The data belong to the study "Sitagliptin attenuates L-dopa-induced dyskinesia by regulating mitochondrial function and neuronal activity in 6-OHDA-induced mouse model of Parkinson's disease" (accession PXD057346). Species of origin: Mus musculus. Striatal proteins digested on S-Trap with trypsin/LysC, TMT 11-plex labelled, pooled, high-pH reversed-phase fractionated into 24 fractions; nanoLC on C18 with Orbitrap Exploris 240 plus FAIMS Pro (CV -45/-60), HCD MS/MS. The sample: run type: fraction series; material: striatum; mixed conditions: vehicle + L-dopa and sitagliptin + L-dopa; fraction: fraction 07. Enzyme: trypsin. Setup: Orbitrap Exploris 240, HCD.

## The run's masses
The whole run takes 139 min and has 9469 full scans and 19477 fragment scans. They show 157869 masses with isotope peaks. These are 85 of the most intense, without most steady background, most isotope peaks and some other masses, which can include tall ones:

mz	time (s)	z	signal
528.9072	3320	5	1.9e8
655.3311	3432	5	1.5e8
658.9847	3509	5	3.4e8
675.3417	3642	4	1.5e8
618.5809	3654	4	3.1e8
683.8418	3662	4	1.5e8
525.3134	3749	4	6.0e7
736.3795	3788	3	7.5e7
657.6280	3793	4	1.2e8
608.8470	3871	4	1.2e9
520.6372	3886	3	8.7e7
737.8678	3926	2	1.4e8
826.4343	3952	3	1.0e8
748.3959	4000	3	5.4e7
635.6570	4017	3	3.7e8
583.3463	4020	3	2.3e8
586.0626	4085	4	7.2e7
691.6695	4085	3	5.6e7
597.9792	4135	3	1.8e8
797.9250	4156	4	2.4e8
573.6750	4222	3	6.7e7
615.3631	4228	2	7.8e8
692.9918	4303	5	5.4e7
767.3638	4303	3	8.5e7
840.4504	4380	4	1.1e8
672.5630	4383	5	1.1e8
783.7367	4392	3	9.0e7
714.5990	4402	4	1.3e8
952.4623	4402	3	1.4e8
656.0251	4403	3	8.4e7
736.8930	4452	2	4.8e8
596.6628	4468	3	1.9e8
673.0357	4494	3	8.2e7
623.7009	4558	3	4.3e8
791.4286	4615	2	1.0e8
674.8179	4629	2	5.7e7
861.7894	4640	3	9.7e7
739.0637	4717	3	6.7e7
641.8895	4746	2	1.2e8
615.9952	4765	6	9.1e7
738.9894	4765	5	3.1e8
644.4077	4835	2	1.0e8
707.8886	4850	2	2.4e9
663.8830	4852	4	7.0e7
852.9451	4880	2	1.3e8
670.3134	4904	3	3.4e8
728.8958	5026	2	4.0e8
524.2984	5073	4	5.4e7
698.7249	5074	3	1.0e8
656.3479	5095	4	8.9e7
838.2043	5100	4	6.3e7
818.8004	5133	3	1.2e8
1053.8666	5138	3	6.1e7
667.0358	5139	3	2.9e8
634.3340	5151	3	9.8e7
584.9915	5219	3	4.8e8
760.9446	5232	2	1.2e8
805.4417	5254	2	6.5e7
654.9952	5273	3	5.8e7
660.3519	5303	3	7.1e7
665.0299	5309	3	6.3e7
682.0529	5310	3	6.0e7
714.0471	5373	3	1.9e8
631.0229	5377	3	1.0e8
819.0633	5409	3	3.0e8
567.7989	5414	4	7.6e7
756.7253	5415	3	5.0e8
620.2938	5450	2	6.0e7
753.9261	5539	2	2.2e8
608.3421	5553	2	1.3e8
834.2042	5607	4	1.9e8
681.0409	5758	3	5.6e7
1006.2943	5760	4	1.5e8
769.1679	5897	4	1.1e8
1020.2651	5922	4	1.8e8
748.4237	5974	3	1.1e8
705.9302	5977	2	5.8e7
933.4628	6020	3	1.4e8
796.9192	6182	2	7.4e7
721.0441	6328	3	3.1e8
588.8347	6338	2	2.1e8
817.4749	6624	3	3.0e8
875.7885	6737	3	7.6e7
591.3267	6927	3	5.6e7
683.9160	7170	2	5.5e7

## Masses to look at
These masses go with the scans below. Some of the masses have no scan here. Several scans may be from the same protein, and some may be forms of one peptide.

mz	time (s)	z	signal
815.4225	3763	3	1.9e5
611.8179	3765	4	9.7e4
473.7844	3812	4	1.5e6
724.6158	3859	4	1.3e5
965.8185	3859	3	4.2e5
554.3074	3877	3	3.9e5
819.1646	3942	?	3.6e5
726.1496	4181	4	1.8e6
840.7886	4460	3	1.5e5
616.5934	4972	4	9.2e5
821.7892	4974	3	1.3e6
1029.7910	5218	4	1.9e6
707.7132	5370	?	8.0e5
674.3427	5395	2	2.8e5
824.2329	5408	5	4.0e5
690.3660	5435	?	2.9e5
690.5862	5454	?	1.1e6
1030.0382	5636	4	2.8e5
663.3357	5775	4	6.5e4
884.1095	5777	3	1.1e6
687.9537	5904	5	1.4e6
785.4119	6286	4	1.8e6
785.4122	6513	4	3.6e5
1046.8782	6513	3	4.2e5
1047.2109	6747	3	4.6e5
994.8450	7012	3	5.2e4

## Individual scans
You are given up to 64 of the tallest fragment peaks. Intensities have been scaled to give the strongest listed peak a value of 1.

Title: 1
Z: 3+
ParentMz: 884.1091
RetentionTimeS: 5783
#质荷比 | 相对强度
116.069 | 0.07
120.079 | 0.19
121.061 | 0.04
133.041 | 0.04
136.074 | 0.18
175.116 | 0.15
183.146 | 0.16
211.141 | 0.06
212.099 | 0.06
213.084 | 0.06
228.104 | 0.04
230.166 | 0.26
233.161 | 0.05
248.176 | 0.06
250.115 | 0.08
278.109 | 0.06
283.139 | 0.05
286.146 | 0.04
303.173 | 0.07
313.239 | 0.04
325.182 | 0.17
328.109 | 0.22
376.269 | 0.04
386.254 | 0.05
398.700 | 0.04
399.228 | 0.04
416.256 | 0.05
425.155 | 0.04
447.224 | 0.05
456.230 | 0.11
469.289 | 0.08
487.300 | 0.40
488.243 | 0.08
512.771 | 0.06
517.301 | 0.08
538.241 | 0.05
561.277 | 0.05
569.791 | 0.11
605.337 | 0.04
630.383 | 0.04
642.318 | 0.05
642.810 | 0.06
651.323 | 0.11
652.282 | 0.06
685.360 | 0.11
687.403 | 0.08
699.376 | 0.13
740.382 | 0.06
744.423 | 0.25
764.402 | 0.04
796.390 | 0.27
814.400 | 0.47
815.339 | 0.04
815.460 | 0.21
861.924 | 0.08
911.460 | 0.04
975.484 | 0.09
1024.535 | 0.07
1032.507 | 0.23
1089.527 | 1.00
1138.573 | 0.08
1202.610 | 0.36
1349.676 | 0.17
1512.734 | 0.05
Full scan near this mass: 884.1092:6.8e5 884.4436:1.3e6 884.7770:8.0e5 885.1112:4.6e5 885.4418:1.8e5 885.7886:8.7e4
Peak labels: 175.12 (y1); 303.17 (y3); 416.26 (y4); 517.30 (y5); 630.38 (y6); 687.40 (y7); 744.42 (y8); 815.46 (y9); 975.48 (y10); 488.24 (y10^2); 1032.51 (y11); 1089.53 (y12); 1202.61 (y13); 1349.68 (y14); 1512.73 (y15); 487.30 (b2); 699.38 (b4); 814.40 (b5); 911.46 (b6); 456.23 (b6^2); 1024.54 (b7); 512.77 (b7^2); 1138.57 (b8); 569.79 (b8^2); 651.32 (b9^2); 286.15 (y3-NH3); 399.23 (y4-NH3); 861.92 (y17-NH3^2); 469.29 (b2-H2O); 796.39 (b5-H2O); 398.70 (b5-H2O^2); 447.22 (b6-H2O^2); 561.28 (b8-NH3^2); 642.32 (b9-H2O^2); 642.81 (b9-NH3^2); 183.15 (int(PL-CO)); 211.14 (int(PL)); 213.08 (int(PD)); 250.12 (int(NY-CO)); 278.11 (int(NY)); 325.18 (int(PLN)); 328.11 (int(PDD)); 538.24 (int(PDDPL)); 652.28 (int(PDDPLN)); 685.36 (int(K[+229.1629]PDD)); 120.08 (F immonium); 133.04 (C(cam) immonium); 136.07 (Y immonium); 230.17 (intact tag)
Plausible peptides:
#1 EK[+229.1629]PDDPLNYFIGGC[+57.0215]AGGLTLGAR	very likely
Protein: NADH dehydrogenase [ubiquinone] 1 alpha subcomplex subunit 11 (Ndufa11, Q9D8B4)

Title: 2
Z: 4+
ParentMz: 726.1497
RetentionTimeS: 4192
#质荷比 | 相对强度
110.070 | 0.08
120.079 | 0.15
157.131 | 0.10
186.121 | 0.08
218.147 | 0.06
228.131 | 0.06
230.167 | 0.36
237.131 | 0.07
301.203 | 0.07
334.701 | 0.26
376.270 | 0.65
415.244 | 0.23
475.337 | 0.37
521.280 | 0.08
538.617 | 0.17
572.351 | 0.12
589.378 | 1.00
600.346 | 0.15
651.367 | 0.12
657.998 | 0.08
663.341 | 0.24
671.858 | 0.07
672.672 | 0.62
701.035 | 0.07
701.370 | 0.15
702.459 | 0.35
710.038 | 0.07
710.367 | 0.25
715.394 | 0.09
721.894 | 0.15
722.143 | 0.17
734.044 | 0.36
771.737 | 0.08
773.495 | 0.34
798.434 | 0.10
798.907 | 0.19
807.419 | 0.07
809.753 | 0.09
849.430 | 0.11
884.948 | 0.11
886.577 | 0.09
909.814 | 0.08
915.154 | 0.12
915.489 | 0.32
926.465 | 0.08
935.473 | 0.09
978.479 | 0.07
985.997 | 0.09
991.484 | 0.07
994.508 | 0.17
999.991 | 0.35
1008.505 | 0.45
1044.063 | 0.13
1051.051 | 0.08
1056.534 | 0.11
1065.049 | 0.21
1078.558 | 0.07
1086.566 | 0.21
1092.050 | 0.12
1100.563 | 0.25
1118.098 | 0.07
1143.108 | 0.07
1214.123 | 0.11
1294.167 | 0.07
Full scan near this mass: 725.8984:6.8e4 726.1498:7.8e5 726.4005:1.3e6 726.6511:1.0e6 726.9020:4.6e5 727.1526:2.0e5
Peak labels: 376.27 (y1); 475.34 (y2); 589.38 (y3); 702.46 (y4); 773.50 (y5); 886.58 (y6); 1044.06 (y17^2); 301.20 (b1); 415.24 (b2); 334.70 (b4^2); 521.28 (b7^2); 671.86 (b10^2); 807.42 (b12^2); 538.62 (b12^3); 1008.51 (b16^2); 672.67 (b16^3); 1065.05 (b17^2); 710.37 (b17^3); 1100.56 (b18^2); 734.04 (b18^3); 771.74 (b19^3); 1214.12 (b20^2); 809.75 (b20^3); 572.35 (y3-NH3); 651.37 (b4-NH3); 798.43 (b5-NH3); 663.34 (b10-NH3^2); 798.91 (b12-NH3^2); 849.43 (b13-NH3^2); 884.95 (b14-NH3^2); 935.47 (b15-NH3^2); 999.99 (b16-NH3^2); 1056.53 (b17-NH3^2); 1092.05 (b18-NH3^2); 721.89 (prec-NH3^4); 228.13 (int(IN)); 120.08 (F immonium); 230.17 (intact tag); 722.14 (prec-NH3^4 M+1)
Plausible peptides:
#1 [+229.1629]-ANPRFPESLTRDTATEIAINVK[+229.1629]	near certain
Protein: Diacylglycerol kinase eta (Dgkh, D3YXJ0)

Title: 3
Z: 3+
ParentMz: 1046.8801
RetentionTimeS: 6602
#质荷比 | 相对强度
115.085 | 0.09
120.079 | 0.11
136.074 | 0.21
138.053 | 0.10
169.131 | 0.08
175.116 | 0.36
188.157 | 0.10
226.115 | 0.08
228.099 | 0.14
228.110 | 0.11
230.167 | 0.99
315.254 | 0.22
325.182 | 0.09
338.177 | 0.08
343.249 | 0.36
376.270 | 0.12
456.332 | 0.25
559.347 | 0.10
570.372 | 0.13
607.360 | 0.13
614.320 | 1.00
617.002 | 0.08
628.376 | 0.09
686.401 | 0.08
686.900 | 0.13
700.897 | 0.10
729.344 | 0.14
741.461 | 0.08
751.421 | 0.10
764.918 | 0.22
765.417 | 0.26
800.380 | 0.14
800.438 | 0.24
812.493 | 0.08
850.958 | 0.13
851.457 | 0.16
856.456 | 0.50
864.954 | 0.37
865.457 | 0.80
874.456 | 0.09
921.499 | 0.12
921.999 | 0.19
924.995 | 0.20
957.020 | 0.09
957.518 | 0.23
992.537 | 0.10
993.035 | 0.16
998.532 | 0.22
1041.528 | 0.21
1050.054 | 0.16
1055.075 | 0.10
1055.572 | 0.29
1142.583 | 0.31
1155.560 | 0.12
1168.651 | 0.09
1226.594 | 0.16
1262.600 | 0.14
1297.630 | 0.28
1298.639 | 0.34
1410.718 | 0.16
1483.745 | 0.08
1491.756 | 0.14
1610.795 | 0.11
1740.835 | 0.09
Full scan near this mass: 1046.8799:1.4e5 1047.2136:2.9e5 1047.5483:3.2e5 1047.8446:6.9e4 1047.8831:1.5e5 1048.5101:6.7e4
Peak labels: 175.12 (y1); 338.18 (y2); 614.32 (y4); 729.34 (y5); 800.38 (y6); 1041.53 (y8); 1155.56 (y9); 1226.59 (y10); 1297.63 (y11); 1410.72 (y12); 1610.80 (y14); 343.25 (b1); 456.33 (b2); 570.37 (b3); 856.46 (b6); 607.36 (b7^2); 764.92 (b9^2); 800.44 (b10^2); 864.95 (b11^2); 921.50 (b12^2); 957.02 (b13^2); 992.54 (b14^2); 315.25 (a1); 136.07 (Y immonium); 230.17 (intact tag); 765.42 (b9^2 M+1); 922.00 (b12^2 M+1); 993.04 (b14^2 M+1); 1298.64 (y11 M+1)
Plausible peptides:
#1 [+229.1629]-LLNNGDK[+229.1629]WEAEIAANIQADYLYR	near certain
Protein: NADH dehydrogenase [ubiquinone] iron-sulfur protein 8, mitochondrial (Ndufs8, Q8K3J1)

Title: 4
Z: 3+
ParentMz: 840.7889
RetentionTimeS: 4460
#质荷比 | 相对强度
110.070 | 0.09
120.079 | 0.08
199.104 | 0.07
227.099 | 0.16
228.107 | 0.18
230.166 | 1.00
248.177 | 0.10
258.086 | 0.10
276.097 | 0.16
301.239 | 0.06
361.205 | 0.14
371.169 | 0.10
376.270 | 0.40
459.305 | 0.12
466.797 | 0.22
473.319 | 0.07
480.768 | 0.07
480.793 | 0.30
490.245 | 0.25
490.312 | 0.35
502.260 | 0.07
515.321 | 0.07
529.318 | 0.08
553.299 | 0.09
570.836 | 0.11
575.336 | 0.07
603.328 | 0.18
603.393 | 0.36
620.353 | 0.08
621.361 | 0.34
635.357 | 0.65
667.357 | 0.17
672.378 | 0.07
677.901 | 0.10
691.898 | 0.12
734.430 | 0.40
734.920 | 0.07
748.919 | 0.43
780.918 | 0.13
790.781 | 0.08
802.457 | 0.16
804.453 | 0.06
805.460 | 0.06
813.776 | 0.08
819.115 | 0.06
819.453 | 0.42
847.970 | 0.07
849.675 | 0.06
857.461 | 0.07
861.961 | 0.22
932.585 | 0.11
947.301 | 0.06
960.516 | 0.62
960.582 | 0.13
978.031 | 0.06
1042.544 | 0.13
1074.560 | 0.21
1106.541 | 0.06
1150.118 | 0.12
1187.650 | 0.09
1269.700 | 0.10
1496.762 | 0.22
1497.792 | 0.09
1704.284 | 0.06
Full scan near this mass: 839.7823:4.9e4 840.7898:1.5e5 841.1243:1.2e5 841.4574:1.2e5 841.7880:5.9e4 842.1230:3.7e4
Peak labels: 376.27 (y1); 490.31 (y2); 603.39 (y3); 734.43 (y4); 960.52 (y6); 480.77 (y6^2); 1074.56 (y7); 1187.65 (y8); 361.21 (b1); 490.25 (b2); 603.33 (b3); 960.58 (b4); 480.79 (b4^2); 529.32 (b5^2); 667.36 (b7^2); 780.92 (b9^2); 1269.70 (b7-CH4SO); 575.34 (a3); 932.59 (a4); 819.45 (prec-CH4SO^3); 230.17 (intact tag)
Plausible peptides:
#1 [+229.1629]-MQ[+0.9840]LK[+229.1629]PM[+15.9949]EINPEMLNK[+229.1629]	near certain
Protein: Ubiquitin carboxyl-terminal hydrolase isozyme L1 (Uchl1, Q9R0P9)

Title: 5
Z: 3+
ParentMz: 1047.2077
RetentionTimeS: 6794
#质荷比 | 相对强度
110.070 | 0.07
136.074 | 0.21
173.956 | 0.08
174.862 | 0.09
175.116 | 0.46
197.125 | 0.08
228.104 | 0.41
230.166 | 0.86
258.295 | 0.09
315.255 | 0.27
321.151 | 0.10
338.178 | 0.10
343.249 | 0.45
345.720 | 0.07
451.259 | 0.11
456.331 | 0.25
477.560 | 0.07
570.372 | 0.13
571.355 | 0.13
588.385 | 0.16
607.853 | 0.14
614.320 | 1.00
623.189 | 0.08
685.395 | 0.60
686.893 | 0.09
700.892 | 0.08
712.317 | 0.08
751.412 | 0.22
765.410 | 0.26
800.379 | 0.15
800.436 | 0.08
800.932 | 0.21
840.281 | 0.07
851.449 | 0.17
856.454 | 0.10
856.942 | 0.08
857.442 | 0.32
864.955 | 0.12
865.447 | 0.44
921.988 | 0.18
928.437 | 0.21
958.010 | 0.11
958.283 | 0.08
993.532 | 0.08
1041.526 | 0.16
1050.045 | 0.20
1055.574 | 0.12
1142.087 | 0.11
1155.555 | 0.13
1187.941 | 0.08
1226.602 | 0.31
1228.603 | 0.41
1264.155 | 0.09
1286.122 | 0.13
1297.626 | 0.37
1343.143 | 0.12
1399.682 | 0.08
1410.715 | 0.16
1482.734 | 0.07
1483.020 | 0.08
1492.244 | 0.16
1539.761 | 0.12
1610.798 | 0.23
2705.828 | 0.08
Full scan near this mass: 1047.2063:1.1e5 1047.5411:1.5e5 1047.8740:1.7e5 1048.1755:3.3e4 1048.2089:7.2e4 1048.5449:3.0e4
Against scan 3, this peptide measures about 0.98 Da heavier. The peaks in common include that scan's y4, y6, y8, y9, y10, y11, y12 and y14. Shifted by that mass, divided by the ion's charge: scan 3's b6 to 857.44, b7^2 to 607.85, b9^2 to 765.41, b10^2 to 800.93, b11^2 to 865.45.
Peak labels: 175.12 (y1); 338.18 (y2); 451.26 (y3); 614.32 (y4); 800.38 (y6); 928.44 (y7); 1041.53 (y8); 1155.56 (y9); 1226.60 (y10); 1297.63 (y11); 1410.72 (y12); 1539.76 (y13); 1610.80 (y14); 1142.09 (y17^2); 343.25 (b1); 456.33 (b2); 570.37 (b3); 685.40 (b4); 857.44 (b6); 607.85 (b7^2); 700.89 (b8^2); 765.41 (b9^2); 800.93 (b10^2); 865.45 (b11^2); 921.99 (b12^2); 1050.05 (b15^2); 321.15 (y2-NH3); 712.32 (y5-NH3); 856.94 (b11-NH3^2); 315.26 (a1); 136.07 (Y immonium); 230.17 (intact tag)
Plausible peptides:
#1 [+229.1629]-LLNN[+0.9840]GDK[+229.1629]WEAEIAANIQADYLYR	very likely
#2 [+229.1629]-LLN[+0.9840]NGDK[+229.1629]WEAEIAANIQADYLYR	long shot
Same sequence; the site is what is uncertain.
Protein: NADH dehydrogenase [ubiquinone] iron-sulfur protein 8, mitochondrial (Ndufs8, Q8K3J1)

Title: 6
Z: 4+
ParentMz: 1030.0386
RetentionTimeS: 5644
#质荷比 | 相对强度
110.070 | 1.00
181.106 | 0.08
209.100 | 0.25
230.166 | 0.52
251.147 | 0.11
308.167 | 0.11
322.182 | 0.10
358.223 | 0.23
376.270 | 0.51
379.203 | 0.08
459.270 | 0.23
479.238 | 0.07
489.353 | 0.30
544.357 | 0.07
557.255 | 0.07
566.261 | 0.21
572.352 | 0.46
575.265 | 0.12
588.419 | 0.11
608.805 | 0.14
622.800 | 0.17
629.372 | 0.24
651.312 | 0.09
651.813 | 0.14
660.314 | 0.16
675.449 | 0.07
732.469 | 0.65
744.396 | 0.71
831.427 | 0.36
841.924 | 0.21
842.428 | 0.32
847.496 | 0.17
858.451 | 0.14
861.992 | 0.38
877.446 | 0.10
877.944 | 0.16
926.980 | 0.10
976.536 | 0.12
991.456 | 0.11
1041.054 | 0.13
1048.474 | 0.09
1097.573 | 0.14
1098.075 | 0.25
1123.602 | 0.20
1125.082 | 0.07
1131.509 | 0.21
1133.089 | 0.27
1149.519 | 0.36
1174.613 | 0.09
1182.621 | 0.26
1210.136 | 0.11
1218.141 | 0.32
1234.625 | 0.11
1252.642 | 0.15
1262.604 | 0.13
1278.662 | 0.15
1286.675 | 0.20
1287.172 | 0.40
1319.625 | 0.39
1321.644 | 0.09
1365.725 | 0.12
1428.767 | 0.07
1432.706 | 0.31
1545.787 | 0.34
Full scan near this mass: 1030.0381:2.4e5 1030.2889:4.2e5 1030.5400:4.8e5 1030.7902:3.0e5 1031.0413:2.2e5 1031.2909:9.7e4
Peak labels: 376.27 (y1); 489.35 (y2); 588.42 (y3); 675.45 (y4); 732.47 (y5); 847.50 (y6); 976.54 (y7); 1123.60 (y8); 1252.64 (y9); 1365.73 (y10); 861.99 (y11^2); 1097.57 (y15^2); 1133.09 (y16^2); 1182.62 (y17^2); 1218.14 (y18^2); 1286.68 (y19^2); 358.22 (b1); 459.27 (b2); 572.35 (b3); 629.37 (b4); 744.40 (b5); 831.43 (b6); 991.46 (b7); 1048.47 (b8); 1149.52 (b9); 1262.60 (b10); 1319.63 (b11); 1432.71 (b12); 1545.79 (b13); 841.92 (b14^2); 877.45 (b15^2); 926.98 (b16^2); 1234.63 (y9-H2O); 1131.51 (b9-H2O); 544.36 (a3); 181.11 (int(HA-CO)); 209.10 (int(HA)); 251.15 (int(IH)); 308.17 (int(HAV)); 322.18 (int(IHA)); 379.20 (int(HAVA)); 110.07 (H immonium); 230.17 (intact tag); 842.43 (b14^2 M+1); 877.94 (b15^2 M+1); 1098.08 (y15^2 M+1); 1287.17 (y19^2 M+1)
Plausible peptides:
#1 [+229.1629]-QTIGN[+0.9840]SC[+57.0215]GTIGLIHAVANNQDK[+229.1629]LEFEDGSVLK[+229.1629]	near certain
Protein: Ubiquitin carboxyl-terminal hydrolase isozyme L1 (Uchl1, Q9R0P9)

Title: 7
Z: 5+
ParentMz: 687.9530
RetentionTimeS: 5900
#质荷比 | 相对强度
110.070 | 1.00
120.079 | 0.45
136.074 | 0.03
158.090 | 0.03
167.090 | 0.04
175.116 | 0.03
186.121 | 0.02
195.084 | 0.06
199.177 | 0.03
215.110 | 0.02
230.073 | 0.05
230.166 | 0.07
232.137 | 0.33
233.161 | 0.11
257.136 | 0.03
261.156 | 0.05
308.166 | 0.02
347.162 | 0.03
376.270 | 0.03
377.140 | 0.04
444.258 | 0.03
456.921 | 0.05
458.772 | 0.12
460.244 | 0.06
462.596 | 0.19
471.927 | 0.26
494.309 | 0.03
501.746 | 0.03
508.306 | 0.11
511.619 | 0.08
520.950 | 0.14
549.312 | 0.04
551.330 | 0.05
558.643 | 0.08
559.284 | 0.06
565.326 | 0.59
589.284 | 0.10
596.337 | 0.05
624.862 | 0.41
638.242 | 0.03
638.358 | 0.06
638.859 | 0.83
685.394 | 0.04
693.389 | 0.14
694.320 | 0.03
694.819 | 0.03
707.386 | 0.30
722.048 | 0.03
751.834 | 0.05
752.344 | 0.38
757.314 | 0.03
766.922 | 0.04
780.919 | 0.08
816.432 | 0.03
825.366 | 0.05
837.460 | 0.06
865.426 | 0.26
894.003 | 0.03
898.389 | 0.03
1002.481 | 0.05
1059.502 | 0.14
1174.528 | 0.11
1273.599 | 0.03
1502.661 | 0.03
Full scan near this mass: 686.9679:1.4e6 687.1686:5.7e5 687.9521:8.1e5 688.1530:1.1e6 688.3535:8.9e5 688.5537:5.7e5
Peak labels: 175.12 (y1); 232.14 (y2); 347.16 (y3); 460.24 (y4); 589.28 (y5); 752.34 (y6); 865.43 (y7); 1002.48 (y8); 501.75 (y8^2); 1059.50 (y9); 1174.53 (y10); 1273.60 (y11); 694.32 (y12^2); 1502.66 (y13); 751.83 (y13^2); 825.37 (y14^2); 444.26 (b2); 559.28 (b3); 458.77 (b4^2); 508.31 (b5^2); 565.33 (b6^2); 638.86 (b7^2); 707.39 (b8^2); 471.93 (b8^3); 780.92 (b9^2); 520.95 (b9^3); 837.46 (b10^2); 558.64 (b10^3); 894.00 (b11^2); 596.34 (b11^3); 158.09 (y1-NH3); 215.11 (y2-NH3); 167.09 (int(GH-CO)); 195.08 (int(GH)); 230.07 (int(N[+0.9840]N)); 233.16 (int(FI-CO)); 261.16 (int(FI)); 308.17 (int(GHL)); 377.14 (int(FN[+0.9840]N)); 110.07 (H immonium); 120.08 (F immonium); 136.07 (Y immonium); 230.17 (intact tag); 694.82 (y12^2 M+1)
Plausible peptides:
#1 [+229.1629]-VDDK[+229.1629]VNFHFILFN[+0.9840]NVDGHLYELDGR	likely
#2 [+229.1629]-VDDK[+229.1629]VNFHFILFNN[+0.9840]VDGHLYELDGR	long shot
Same sequence; the site is what is uncertain.
Protein: Ubiquitin carboxyl-terminal hydrolase isozyme L1 (Uchl1, Q9R0P9)

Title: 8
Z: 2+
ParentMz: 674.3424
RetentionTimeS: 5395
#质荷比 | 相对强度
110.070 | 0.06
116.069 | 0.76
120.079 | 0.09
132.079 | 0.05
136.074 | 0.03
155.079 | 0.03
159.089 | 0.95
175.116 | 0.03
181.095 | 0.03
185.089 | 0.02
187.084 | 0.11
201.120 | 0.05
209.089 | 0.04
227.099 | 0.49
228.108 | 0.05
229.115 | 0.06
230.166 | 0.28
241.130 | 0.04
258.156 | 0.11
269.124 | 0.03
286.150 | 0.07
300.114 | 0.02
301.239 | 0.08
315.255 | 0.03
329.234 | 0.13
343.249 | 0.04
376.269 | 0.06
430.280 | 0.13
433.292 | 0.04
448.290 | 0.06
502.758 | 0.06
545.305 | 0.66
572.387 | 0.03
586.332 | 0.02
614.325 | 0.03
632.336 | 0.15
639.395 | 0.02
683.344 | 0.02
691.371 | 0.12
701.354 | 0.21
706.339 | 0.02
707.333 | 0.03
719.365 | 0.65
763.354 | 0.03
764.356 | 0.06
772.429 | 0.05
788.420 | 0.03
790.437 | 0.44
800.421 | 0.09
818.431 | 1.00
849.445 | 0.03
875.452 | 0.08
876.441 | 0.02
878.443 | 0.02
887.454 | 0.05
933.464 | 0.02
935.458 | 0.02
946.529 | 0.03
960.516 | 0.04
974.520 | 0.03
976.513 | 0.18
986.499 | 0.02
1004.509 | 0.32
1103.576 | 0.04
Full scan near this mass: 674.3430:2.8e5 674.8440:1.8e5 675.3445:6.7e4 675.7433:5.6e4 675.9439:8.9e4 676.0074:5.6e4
Peak labels: 116.07 (y1); 329.23 (b1); 430.28 (b2); 545.31 (b3); 632.34 (b4); 719.37 (b5); 818.43 (b6); 1004.51 (b7); 1103.58 (b8); 227.10 (y2-H2O); 614.33 (b4-H2O); 701.35 (b5-H2O); 800.42 (b6-H2O); 986.50 (b7-H2O); 301.24 (a1); 691.37 (a5); 790.44 (a6); 976.51 (a7); 201.12 (int(VE-CO)); 229.12 (int(VE)); 258.16 (int(VW-CO)); 286.15 (int(VW)); 159.09 (W immonium); 230.17 (intact tag)
Plausible peptides:
#1 [+229.1629]-VTN[+0.9840]SSVWVEP	near certain
Protein: F-box only protein 2 (Fbxo2, Q80UW2)

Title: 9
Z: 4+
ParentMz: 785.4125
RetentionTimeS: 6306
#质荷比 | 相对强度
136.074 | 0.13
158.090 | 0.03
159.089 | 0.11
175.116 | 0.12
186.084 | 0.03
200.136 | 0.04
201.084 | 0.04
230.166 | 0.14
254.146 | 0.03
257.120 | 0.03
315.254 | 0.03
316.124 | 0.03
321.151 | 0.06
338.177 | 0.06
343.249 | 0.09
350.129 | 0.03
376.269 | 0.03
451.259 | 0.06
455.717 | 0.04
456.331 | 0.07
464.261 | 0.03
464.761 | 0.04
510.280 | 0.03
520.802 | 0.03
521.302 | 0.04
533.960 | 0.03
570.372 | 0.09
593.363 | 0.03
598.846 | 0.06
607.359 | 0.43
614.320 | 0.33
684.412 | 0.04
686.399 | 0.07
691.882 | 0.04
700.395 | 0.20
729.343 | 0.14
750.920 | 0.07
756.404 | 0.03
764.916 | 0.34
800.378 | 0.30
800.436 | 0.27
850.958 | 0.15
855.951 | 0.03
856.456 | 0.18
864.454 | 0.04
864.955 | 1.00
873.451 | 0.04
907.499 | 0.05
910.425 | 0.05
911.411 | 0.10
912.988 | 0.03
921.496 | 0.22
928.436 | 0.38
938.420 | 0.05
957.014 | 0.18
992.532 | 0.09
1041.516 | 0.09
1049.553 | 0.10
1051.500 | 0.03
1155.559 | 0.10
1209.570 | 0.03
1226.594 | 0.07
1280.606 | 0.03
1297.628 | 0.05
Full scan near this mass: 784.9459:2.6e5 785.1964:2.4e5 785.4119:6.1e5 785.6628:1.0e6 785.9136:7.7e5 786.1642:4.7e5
The same neutral mass as scan 3, in a different charge state, but 5 min earlier. Shared peaks include that scan's y2, y4, y5, y6, y8, y9, y10 and y11.
Peak labels: 175.12 (y1); 338.18 (y2); 451.26 (y3); 614.32 (y4); 729.34 (y5); 800.38 (y6); 928.44 (y7); 1041.52 (y8); 1155.56 (y9); 1226.59 (y10); 1297.63 (y11); 343.25 (b1); 456.33 (b2); 570.37 (b3); 684.41 (b4); 856.46 (b6); 607.36 (b7^2); 700.40 (b8^2); 764.92 (b9^2); 800.44 (b10^2); 864.96 (b11^2); 921.50 (b12^2); 957.01 (b13^2); 992.53 (b14^2); 1049.55 (b15^2); 158.09 (y1-NH3); 321.15 (y2-NH3); 910.43 (y7-H2O); 911.41 (y7-NH3); 455.72 (y7-H2O^2); 1209.57 (y10-NH3); 1280.61 (y11-NH3); 598.85 (b7-NH3^2); 691.88 (b8-NH3^2); 756.40 (b9-NH3^2); 855.95 (b11-H2O^2); 912.99 (b12-NH3^2); 315.25 (a1); 186.08 (int(AN)); 201.08 (int(EA)); 257.12 (int(AAN)); 316.12 (int(WE)); 350.13 (int(ADY)); 136.07 (Y immonium); 159.09 (W immonium); 230.17 (intact tag)
Plausible peptides:
#1 [+229.1629]-LLNNGDK[+229.1629]WEAEIAANIQADYLYR	near certain
Protein: NADH dehydrogenase [ubiquinone] iron-sulfur protein 8, mitochondrial (Ndufs8, Q8K3J1)

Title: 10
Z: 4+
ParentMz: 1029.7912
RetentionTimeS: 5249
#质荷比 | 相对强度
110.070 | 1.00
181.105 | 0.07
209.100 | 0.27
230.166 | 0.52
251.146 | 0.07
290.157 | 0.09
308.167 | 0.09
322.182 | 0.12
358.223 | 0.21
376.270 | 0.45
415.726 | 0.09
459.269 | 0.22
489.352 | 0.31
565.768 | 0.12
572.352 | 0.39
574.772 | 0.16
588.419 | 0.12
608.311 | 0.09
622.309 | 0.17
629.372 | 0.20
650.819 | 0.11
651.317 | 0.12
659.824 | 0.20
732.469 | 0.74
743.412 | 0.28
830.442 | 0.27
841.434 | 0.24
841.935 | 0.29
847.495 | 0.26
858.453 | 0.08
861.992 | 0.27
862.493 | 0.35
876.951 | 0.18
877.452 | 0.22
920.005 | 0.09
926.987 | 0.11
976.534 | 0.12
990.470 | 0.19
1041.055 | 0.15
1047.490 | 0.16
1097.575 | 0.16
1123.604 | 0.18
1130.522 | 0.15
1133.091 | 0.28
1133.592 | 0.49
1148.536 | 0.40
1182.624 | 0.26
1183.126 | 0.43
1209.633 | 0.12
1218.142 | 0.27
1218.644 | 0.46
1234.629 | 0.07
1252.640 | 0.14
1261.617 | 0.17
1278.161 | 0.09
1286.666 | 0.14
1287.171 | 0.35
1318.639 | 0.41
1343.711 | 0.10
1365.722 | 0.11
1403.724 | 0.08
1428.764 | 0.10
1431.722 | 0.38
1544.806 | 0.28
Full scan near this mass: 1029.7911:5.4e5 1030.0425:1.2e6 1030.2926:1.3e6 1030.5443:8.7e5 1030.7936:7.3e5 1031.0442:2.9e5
Relative to scan 6, the neutral mass is about 0.99 Da lighter. Shared peaks include scan 6's y9, y10, y11^2, y15^2, y16^2, y17^2, y18^2 and y19^2. Moved by the same mass: scan 6's b5 to 743.41, b6 to 830.44, b7 to 990.47, b8 to 1047.49, b9 to 1148.54.
Peak labels: 376.27 (y1); 489.35 (y2); 588.42 (y3); 732.47 (y5); 847.50 (y6); 976.53 (y7); 1123.60 (y8); 1252.64 (y9); 1365.72 (y10); 861.99 (y11^2); 1097.58 (y15^2); 1133.09 (y16^2); 1182.62 (y17^2); 1218.14 (y18^2); 1286.67 (y19^2); 358.22 (b1); 459.27 (b2); 572.35 (b3); 629.37 (b4); 743.41 (b5); 830.44 (b6); 990.47 (b7); 1047.49 (b8); 1148.54 (b9); 1261.62 (b10); 1318.64 (b11); 1431.72 (b12); 1544.81 (b13); 841.43 (b14^2); 876.95 (b15^2); 1234.63 (y9-H2O); 1209.63 (y18-NH3^2); 1278.16 (y19-NH3^2); 1130.52 (b9-H2O); 1403.72 (a12); 181.11 (int(HA-CO)); 209.10 (int(HA)); 251.15 (int(IH)); 308.17 (int(HAV)); 322.18 (int(IHA)); 110.07 (H immonium); 230.17 (intact tag); 841.94 (b14^2 M+1); 862.49 (y11^2 M+1); 877.45 (b15^2 M+1); 1133.59 (y16^2 M+1); 1183.13 (y17^2 M+1); 1218.64 (y18^2 M+1); 1287.17 (y19^2 M+1)
Plausible peptides:
#1 [+229.1629]-QTIGNSC[+57.0215]GTIGLIHAVANNQDK[+229.1629]LEFEDGSVLK[+229.1629]	near certain
Protein: Ubiquitin carboxyl-terminal hydrolase isozyme L1 (Uchl1, Q9R0P9)

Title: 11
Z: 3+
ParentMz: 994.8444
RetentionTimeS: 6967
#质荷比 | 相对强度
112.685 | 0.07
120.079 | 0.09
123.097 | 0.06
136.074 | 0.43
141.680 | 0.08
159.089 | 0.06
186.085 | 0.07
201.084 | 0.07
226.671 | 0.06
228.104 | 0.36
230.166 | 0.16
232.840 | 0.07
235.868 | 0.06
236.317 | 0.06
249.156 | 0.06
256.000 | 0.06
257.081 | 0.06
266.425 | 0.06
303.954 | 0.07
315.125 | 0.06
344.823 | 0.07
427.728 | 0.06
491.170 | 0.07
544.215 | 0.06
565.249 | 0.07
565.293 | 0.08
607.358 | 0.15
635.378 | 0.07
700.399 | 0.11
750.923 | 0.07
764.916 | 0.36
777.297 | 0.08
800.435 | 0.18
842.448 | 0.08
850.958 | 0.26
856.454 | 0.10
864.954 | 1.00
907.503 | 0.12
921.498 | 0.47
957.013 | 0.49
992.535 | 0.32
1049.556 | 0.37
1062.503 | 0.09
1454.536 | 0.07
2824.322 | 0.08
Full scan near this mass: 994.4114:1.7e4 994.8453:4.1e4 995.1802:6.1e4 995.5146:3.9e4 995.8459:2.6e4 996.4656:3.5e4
Compared with scan 3, the neutral mass is about 156.11 Da lighter. Shared peaks include scan 3's b6, b7^2, b9^2, b10^2, b11^2, b12^2, b13^2 and b14^2.
Peak labels: 856.45 (b6); 607.36 (b7^2); 700.40 (b8^2); 764.92 (b9^2); 800.44 (b10^2); 864.95 (b11^2); 921.50 (b12^2); 957.01 (b13^2); 992.54 (b14^2); 1049.56 (b15^2); 186.09 (int(AN)); 201.08 (int(EA)); 315.13 (int(QAD)); 136.07 (Y immonium); 159.09 (W immonium); 230.17 (intact tag)
Plausible peptides:
#1 [+229.1629]-LLNNGDK[+229.1629]WEAEIAANIQADYLY	very likely
Protein: NADH dehydrogenase [ubiquinone] iron-sulfur protein 8, mitochondrial (Ndufs8, Q8K3J1)

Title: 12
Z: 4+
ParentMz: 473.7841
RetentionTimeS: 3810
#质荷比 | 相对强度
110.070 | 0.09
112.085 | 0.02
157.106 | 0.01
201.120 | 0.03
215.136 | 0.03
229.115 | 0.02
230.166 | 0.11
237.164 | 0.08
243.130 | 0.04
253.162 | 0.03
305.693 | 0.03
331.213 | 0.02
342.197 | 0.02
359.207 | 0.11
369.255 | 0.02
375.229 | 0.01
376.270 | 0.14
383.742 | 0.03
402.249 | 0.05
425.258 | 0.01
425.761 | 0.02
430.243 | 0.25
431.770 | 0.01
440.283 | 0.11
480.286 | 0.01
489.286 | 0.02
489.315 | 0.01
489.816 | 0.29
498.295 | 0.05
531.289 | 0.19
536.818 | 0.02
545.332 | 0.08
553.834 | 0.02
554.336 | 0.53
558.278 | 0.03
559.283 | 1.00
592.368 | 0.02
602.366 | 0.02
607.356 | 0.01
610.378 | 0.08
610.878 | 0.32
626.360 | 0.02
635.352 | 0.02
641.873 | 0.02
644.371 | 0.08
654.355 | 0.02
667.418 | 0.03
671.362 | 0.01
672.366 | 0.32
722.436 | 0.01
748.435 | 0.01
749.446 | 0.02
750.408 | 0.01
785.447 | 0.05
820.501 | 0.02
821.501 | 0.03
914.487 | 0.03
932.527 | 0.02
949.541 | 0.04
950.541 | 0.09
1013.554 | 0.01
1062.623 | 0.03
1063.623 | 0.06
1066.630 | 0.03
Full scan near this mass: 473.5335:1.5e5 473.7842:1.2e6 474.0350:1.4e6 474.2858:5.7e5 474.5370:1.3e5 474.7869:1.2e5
Peak labels: 376.27 (y1); 237.16 (y2^2); 610.38 (y3); 305.69 (y3^2); 383.74 (y4^2); 440.28 (y5^2); 489.82 (y6^2); 554.34 (y7^2); 610.88 (y8^2); 667.42 (y9^2); 359.21 (b1); 430.24 (b2); 559.28 (b3); 672.37 (b4); 785.45 (b5); 914.49 (b6); 1013.55 (b7); 641.87 (b9^2); 592.37 (y3-H2O); 749.45 (y4-NH3); 375.23 (y4-NH3^2); 431.77 (y5-NH3^2); 545.33 (y7-H2O^2); 602.37 (y8-NH3^2); 654.36 (b4-H2O); 750.41 (b11-NH3^2); 331.21 (a1); 402.25 (a2); 531.29 (a3); 644.37 (a4); 201.12 (int(EV-CO)); 215.14 (int(EI-CO)); 229.12 (int(EV)); 243.13 (int(EI)); 342.20 (int(LEV)); 369.26 (int(VLR)); 498.30 (int(EVLR)); 110.07 (H immonium); 112.09 (R-NH3 immonium); 230.17 (intact tag)
Plausible peptides:
#1 [+229.1629]-EAEILEVLRHPK[+229.1629]	near certain
Protein: Oxygen-dependent coproporphyrinogen-III oxidase, mitochondrial (Cpox, P36552)

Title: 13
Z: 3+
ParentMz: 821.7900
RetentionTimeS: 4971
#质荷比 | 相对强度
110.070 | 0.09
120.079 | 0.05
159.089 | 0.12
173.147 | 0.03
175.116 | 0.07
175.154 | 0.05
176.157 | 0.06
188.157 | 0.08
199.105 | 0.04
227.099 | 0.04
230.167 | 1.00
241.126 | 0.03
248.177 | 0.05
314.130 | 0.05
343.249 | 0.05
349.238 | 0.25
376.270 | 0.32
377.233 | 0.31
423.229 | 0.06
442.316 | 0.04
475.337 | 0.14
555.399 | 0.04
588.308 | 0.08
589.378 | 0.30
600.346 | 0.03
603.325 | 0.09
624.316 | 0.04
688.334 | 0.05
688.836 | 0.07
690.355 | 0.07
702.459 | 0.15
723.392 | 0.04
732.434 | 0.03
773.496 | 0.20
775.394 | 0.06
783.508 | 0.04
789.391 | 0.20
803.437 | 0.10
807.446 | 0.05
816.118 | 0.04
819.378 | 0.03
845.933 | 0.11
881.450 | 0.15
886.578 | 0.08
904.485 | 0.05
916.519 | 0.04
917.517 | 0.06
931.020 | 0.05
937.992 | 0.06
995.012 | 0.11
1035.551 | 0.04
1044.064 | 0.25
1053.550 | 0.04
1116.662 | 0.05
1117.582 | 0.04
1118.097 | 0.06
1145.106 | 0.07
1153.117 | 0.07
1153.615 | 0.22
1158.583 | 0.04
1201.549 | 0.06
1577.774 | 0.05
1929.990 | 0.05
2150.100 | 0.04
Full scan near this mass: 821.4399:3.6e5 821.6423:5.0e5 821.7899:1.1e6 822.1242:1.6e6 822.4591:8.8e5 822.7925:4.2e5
Against scan 2, the neutral mass is about 438.22 Da lighter. Shared peaks include that scan's y1, y2, y3, y4, y5, y6 and y17^2. Shifted by that mass, divided by the ion's charge: that scan's b12^2 to 588.31 (b8^2 here), b16^2 to 789.39 (b12^2 here), b17^2 to 845.93 (b13^2 here), b18^2 to 881.45 (b14^2 here), b20^2 to 995.01 (b16^2 here).
Peak labels: 376.27 (y1); 475.34 (y2); 589.38 (y3); 702.46 (y4); 773.50 (y5); 886.58 (y6); 1116.66 (y8); 931.02 (y15^2); 1044.06 (y17^2); 377.23 (b1); 603.33 (b3); 690.36 (b4); 803.44 (b5); 904.49 (b6); 588.31 (b8^2); 1577.77 (b12); 789.39 (b12^2); 845.93 (b13^2); 881.45 (b14^2); 937.99 (b15^2); 995.01 (b16^2); 1158.58 (b8-NH3); 349.24 (a1); 816.12 (prec-NH3^3); 199.11 (int(PE-CO)); 227.10 (int(PE)); 314.13 (int(PES)); 120.08 (F immonium); 230.17 (intact tag)
Plausible peptides:
#1 [+229.1629]-FPESLTRDTATEIAINVK[+229.1629]	near certain
Protein: Diacylglycerol kinase eta (Dgkh, D3YXJ0)

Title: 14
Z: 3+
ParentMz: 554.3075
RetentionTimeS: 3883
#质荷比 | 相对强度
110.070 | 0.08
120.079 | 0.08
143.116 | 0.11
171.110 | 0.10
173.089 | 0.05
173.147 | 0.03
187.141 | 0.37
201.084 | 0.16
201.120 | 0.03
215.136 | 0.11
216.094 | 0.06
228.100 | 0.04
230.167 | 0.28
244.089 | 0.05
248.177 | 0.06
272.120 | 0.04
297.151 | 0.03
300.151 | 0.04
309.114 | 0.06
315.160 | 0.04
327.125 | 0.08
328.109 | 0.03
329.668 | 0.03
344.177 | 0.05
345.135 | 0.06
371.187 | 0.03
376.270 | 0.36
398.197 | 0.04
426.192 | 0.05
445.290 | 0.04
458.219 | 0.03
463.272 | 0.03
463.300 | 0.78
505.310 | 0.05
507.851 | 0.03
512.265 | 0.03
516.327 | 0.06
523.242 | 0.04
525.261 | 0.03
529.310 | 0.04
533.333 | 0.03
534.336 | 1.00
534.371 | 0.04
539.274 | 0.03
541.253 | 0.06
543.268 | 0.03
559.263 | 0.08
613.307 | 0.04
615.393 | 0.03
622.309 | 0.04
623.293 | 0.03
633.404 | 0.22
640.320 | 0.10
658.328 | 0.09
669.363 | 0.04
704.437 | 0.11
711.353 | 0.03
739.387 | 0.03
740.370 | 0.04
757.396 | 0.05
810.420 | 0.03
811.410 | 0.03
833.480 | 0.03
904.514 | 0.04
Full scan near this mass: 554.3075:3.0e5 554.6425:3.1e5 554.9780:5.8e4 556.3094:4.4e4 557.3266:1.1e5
Peak labels: 376.27 (y1); 463.30 (y2); 534.34 (y3); 633.40 (y4); 704.44 (y5); 833.48 (y6); 904.51 (y7); 215.14 (b2); 344.18 (b3); 458.22 (b4); 559.26 (b5); 658.33 (b6); 757.40 (b7); 445.29 (y2-H2O); 516.33 (y3-H2O); 615.39 (y4-H2O); 541.25 (b5-H2O); 640.32 (b6-H2O); 739.39 (b7-H2O); 740.37 (b7-NH3); 810.42 (b8-H2O); 811.41 (b8-NH3); 187.14 (a2); 143.12 (int(VA-CO)); 171.11 (int(VA)); 173.09 (int(AE-CO)); 201.08 (int(AE)); 201.12 (int(TV)); 216.09 (int(NT)); 244.09 (int(EN)); 272.12 (int(AEA)); 297.15 (int(NTV-H2O)); 300.15 (int(VAE)); 315.16 (int(NTV)); 327.13 (int(ENT-H2O)); 345.14 (int(ENT)); 371.19 (int(VAEA)); 230.17 (intact tag)
Plausible peptides:
#1 TLENTVVAEAVASK[+229.1629]	near certain
Protein: Diacylglycerol kinase eta (Dgkh, D3YXJ0)

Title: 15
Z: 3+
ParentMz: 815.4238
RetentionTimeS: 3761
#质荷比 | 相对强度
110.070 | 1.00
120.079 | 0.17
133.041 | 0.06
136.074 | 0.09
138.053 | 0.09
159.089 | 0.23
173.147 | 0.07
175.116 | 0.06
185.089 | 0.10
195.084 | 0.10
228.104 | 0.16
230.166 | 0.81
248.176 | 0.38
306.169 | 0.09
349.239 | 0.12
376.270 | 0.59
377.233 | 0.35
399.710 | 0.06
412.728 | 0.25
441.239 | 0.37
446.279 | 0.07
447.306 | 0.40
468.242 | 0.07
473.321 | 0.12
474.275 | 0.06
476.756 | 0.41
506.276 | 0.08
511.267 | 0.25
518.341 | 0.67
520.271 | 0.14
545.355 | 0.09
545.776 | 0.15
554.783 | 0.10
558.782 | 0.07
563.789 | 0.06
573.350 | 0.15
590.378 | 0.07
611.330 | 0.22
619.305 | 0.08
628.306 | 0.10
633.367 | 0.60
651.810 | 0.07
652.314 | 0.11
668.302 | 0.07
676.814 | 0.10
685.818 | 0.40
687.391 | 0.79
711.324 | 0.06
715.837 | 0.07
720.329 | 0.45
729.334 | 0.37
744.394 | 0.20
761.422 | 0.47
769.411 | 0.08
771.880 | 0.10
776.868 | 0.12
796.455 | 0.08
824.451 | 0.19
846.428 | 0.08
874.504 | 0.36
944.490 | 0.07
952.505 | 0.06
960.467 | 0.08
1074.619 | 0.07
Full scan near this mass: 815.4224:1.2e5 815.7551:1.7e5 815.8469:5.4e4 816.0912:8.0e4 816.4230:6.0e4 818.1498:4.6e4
Peak labels: 376.27 (y1); 447.31 (y2); 518.34 (y3); 633.37 (y4); 761.42 (y5); 874.50 (y6); 1074.62 (y8); 377.23 (b1); 573.35 (b3); 687.39 (b4); 824.45 (b5); 412.73 (b5^2); 441.24 (b6^2); 952.51 (b7); 476.76 (b7^2); 520.27 (b8^2); 563.79 (b9^2); 628.31 (b10^2); 685.82 (b11^2); 729.33 (b12^2); 744.39 (y5-NH3); 468.24 (b7-NH3^2); 511.27 (b8-H2O^2); 554.78 (b9-H2O^2); 619.31 (b10-H2O^2); 676.81 (b11-H2O^2); 720.33 (b12-H2O^2); 776.87 (b13-H2O^2); 349.24 (a1); 545.36 (a3); 796.46 (a5); 195.08 (int(HG)); 110.07 (H immonium); 120.08 (F immonium); 230.17 (intact tag)
Plausible peptides:
#1 [+229.1629]-FPVNHGASSEDSLLQDAAK[+229.1629]	near certain
Protein: Ubiquitin carboxyl-terminal hydrolase isozyme L1 (Uchl1, Q9R0P9)

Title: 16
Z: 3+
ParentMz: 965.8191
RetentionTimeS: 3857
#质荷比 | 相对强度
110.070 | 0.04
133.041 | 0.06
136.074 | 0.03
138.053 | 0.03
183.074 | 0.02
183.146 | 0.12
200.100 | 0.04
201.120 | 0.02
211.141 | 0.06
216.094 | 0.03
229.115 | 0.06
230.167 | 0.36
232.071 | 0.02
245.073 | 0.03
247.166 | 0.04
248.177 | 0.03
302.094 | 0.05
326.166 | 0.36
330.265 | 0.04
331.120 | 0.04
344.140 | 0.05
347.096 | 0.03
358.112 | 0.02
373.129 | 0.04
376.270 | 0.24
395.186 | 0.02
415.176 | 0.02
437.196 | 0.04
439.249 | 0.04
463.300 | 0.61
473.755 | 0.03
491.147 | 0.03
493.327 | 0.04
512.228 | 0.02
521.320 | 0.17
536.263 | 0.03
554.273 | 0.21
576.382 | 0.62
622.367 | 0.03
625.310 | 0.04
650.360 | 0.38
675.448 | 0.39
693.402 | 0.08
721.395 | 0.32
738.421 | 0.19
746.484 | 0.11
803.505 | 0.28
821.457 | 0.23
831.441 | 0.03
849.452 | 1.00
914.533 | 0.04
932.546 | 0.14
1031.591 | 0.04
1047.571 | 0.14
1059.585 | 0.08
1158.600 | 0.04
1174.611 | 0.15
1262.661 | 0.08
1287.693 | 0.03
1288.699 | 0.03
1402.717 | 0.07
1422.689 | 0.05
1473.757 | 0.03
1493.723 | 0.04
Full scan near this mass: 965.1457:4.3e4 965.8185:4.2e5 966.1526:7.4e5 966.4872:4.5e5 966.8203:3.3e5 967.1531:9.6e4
Peak labels: 376.27 (y1); 463.30 (y2); 576.38 (y3); 675.45 (y4); 746.48 (y5); 803.51 (y6); 932.55 (y7); 1047.57 (y8); 1262.66 (y10); 1422.69 (y11); 1493.72 (y12); 521.32 (b2); 650.36 (b3); 721.40 (b4); 849.45 (b5); 473.76 (b6^2); 1059.59 (b7); 1174.61 (b8); 1287.69 (b9); 1402.72 (b10); 1473.76 (b11); 914.53 (y7-H2O); 1158.60 (y9-NH3); 831.44 (b5-H2O); 330.27 (a1); 493.33 (a2); 622.37 (a3); 693.40 (a4); 821.46 (a5); 1031.59 (a7); 183.15 (int(PL-CO)); 200.10 (int(AQ)); 201.12 (int(IS)); 211.14 (int(PL)); 216.09 (int(SQ)); 229.12 (int(LD)); 232.07 (int(AC[+57.0215])); 245.07 (int(DE)); 302.09 (int(DEG)); 326.17 (int(PLD)); 331.12 (int(SQD)); 344.14 (int(DLD)); 347.10 (int(DAC[+57.0215])); 373.13 (int(QDE)); 415.18 (int(DLDA)); 439.25 (int(PLDL)); 491.15 (int(C[+57.0215]SQD)); 554.27 (int(PLDLD)); 625.31 (int(PLDLDA)); 133.04 (C(cam) immonium); 136.07 (Y immonium); 230.17 (intact tag); 1288.70 (b9 M+1)
Plausible peptides:
#1 K[+229.1629]YEAQPLDLDAC[+57.0215]SQDEGAVISK[+229.1629]	near certain
Protein: Transforming acidic coiled-coil-containing protein 1 (Tacc1, Q6Y685)

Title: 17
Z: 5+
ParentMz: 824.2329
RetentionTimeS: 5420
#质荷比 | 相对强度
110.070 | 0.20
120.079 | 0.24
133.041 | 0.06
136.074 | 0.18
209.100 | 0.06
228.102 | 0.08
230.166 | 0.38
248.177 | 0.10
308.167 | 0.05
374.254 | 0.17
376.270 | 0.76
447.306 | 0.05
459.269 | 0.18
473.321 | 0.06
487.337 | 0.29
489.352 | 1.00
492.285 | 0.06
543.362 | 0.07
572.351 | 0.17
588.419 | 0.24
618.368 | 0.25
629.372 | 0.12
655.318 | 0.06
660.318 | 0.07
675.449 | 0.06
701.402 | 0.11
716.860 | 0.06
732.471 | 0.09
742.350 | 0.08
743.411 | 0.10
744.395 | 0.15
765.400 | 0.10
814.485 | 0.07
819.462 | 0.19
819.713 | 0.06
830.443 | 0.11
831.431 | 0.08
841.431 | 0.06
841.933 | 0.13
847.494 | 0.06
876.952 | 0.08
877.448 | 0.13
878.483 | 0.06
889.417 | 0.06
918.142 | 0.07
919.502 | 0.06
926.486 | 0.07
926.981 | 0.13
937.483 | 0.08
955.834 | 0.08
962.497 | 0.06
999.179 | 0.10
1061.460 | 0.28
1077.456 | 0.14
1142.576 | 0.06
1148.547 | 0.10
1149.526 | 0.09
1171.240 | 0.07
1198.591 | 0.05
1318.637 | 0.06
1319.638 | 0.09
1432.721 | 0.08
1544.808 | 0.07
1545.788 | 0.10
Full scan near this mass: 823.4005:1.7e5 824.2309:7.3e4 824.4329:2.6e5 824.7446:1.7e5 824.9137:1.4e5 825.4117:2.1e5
The same neutral mass as scan 6, at another charge, but 4 min earlier. Recurring here: that scan's b15^2, b16^2, y1, y2, y3, y4, y5 and y6.
Peak labels: 376.27 (y1); 489.35 (y2); 588.42 (y3); 675.45 (y4); 732.47 (y5); 847.49 (y6); 919.50 (y12^2); 459.27 (b2); 572.35 (b3); 629.37 (b4); 744.40 (b5); 831.43 (b6); 1149.53 (b9); 1319.64 (b11); 1432.72 (b12); 1545.79 (b13); 841.93 (b14^2); 877.45 (b15^2); 926.98 (b16^2); 962.50 (b17^2); 918.14 (b22^3); 955.83 (b23^3); 209.10 (int(HA)); 308.17 (int(HAV)); 110.07 (H immonium); 120.08 (F immonium); 133.04 (C(cam) immonium); 230.17 (intact tag)
Plausible peptides:
#1 [+229.1629]-QTIGN[+0.9840]SC[+57.0215]GTIGLIHAVANNQDK[+229.1629]LEFEDGSVLK[+229.1629]	very likely
Protein: Ubiquitin carboxyl-terminal hydrolase isozyme L1 (Uchl1, Q9R0P9)

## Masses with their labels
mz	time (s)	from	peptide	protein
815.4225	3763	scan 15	[+229.1629]-FPVNHGASSEDSLLQDAAK[+229.1629]	Uchl1
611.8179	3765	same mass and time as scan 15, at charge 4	[+229.1629]-FPVNHGASSEDSLLQDAAK[+229.1629]	Uchl1
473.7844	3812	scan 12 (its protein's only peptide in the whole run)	[+229.1629]-EAEILEVLRHPK[+229.1629]	Cpox (rests on one peptide)
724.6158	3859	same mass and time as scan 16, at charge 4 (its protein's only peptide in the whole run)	K[+229.1629]YEAQPLDLDAC[+57.0215]SQDEGAVISK[+229.1629]	Tacc1 (rests on one peptide)
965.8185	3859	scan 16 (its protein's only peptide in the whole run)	K[+229.1629]YEAQPLDLDAC[+57.0215]SQDEGAVISK[+229.1629]	Tacc1 (rests on one peptide)
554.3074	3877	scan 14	TLENTVVAEAVASK[+229.1629]	Dgkh
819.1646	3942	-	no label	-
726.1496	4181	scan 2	[+229.1629]-ANPRFPESLTRDTATEIAINVK[+229.1629]	Dgkh
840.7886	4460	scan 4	[+229.1629]-MQ[+0.9840]LK[+229.1629]PM[+15.9949]EINPEMLNK[+229.1629]	Uchl1
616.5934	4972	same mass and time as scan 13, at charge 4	[+229.1629]-FPESLTRDTATEIAINVK[+229.1629]	Dgkh
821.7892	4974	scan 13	[+229.1629]-FPESLTRDTATEIAINVK[+229.1629]	Dgkh
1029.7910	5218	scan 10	[+229.1629]-QTIGNSC[+57.0215]GTIGLIHAVANNQDK[+229.1629]LEFEDGSVLK[+229.1629]	Uchl1
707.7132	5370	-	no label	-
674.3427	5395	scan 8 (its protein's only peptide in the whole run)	[+229.1629]-VTN[+0.9840]SSVWVEP	Fbxo2 (rests on one peptide)
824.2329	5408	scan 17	[+229.1629]-QTIGN[+0.9840]SC[+57.0215]GTIGLIHAVANNQDK[+229.1629]LEFEDGSVLK[+229.1629]	Uchl1
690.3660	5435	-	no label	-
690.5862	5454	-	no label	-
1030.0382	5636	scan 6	[+229.1629]-QTIGN[+0.9840]SC[+57.0215]GTIGLIHAVANNQDK[+229.1629]LEFEDGSVLK[+229.1629]	Uchl1
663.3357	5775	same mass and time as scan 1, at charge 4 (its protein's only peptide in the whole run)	EK[+229.1629]PDDPLNYFIGGC[+57.0215]AGGLTLGAR	Ndufa11 (rests on one peptide)
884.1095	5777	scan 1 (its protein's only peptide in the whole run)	EK[+229.1629]PDDPLNYFIGGC[+57.0215]AGGLTLGAR	Ndufa11 (rests on one peptide)
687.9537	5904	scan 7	[+229.1629]-VDDK[+229.1629]VNFHFILFN[+0.9840]NVDGHLYELDGR (site uncertain)	Uchl1
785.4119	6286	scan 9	[+229.1629]-LLNNGDK[+229.1629]WEAEIAANIQADYLYR	Ndufs8
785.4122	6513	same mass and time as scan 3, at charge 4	[+229.1629]-LLNNGDK[+229.1629]WEAEIAANIQADYLYR	Ndufs8
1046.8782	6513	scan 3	[+229.1629]-LLNNGDK[+229.1629]WEAEIAANIQADYLYR	Ndufs8
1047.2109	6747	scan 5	[+229.1629]-LLNN[+0.9840]GDK[+229.1629]WEAEIAANIQADYLYR (site uncertain)	Ndufs8
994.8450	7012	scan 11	[+229.1629]-LLNNGDK[+229.1629]WEAEIAANIQADYLY	Ndufs8

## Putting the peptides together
- Scans 2, 13 and 14: 3 peptides of Diacylglycerol kinase eta (Dgkh, D3YXJ0). These scans cover residues 530-543 and 1026-1047 of its 1211 residues.
- Scans 3, 5, 9 and 11: 2 peptides of NADH dehydrogenase [ubiquinone] iron-sulfur protein 8, mitochondrial (Ndufs8, Q8K3J1). These scans cover residues 190-212 of its 212 residues.
- Scans 4, 6, 7, 10, 15 and 17: 4 peptides of Ubiquitin carboxyl-terminal hydrolase isozyme L1 (Uchl1, Q9R0P9). These scans cover residues 1-15, 84-115, 154-178 and 181-199 of its 223 residues.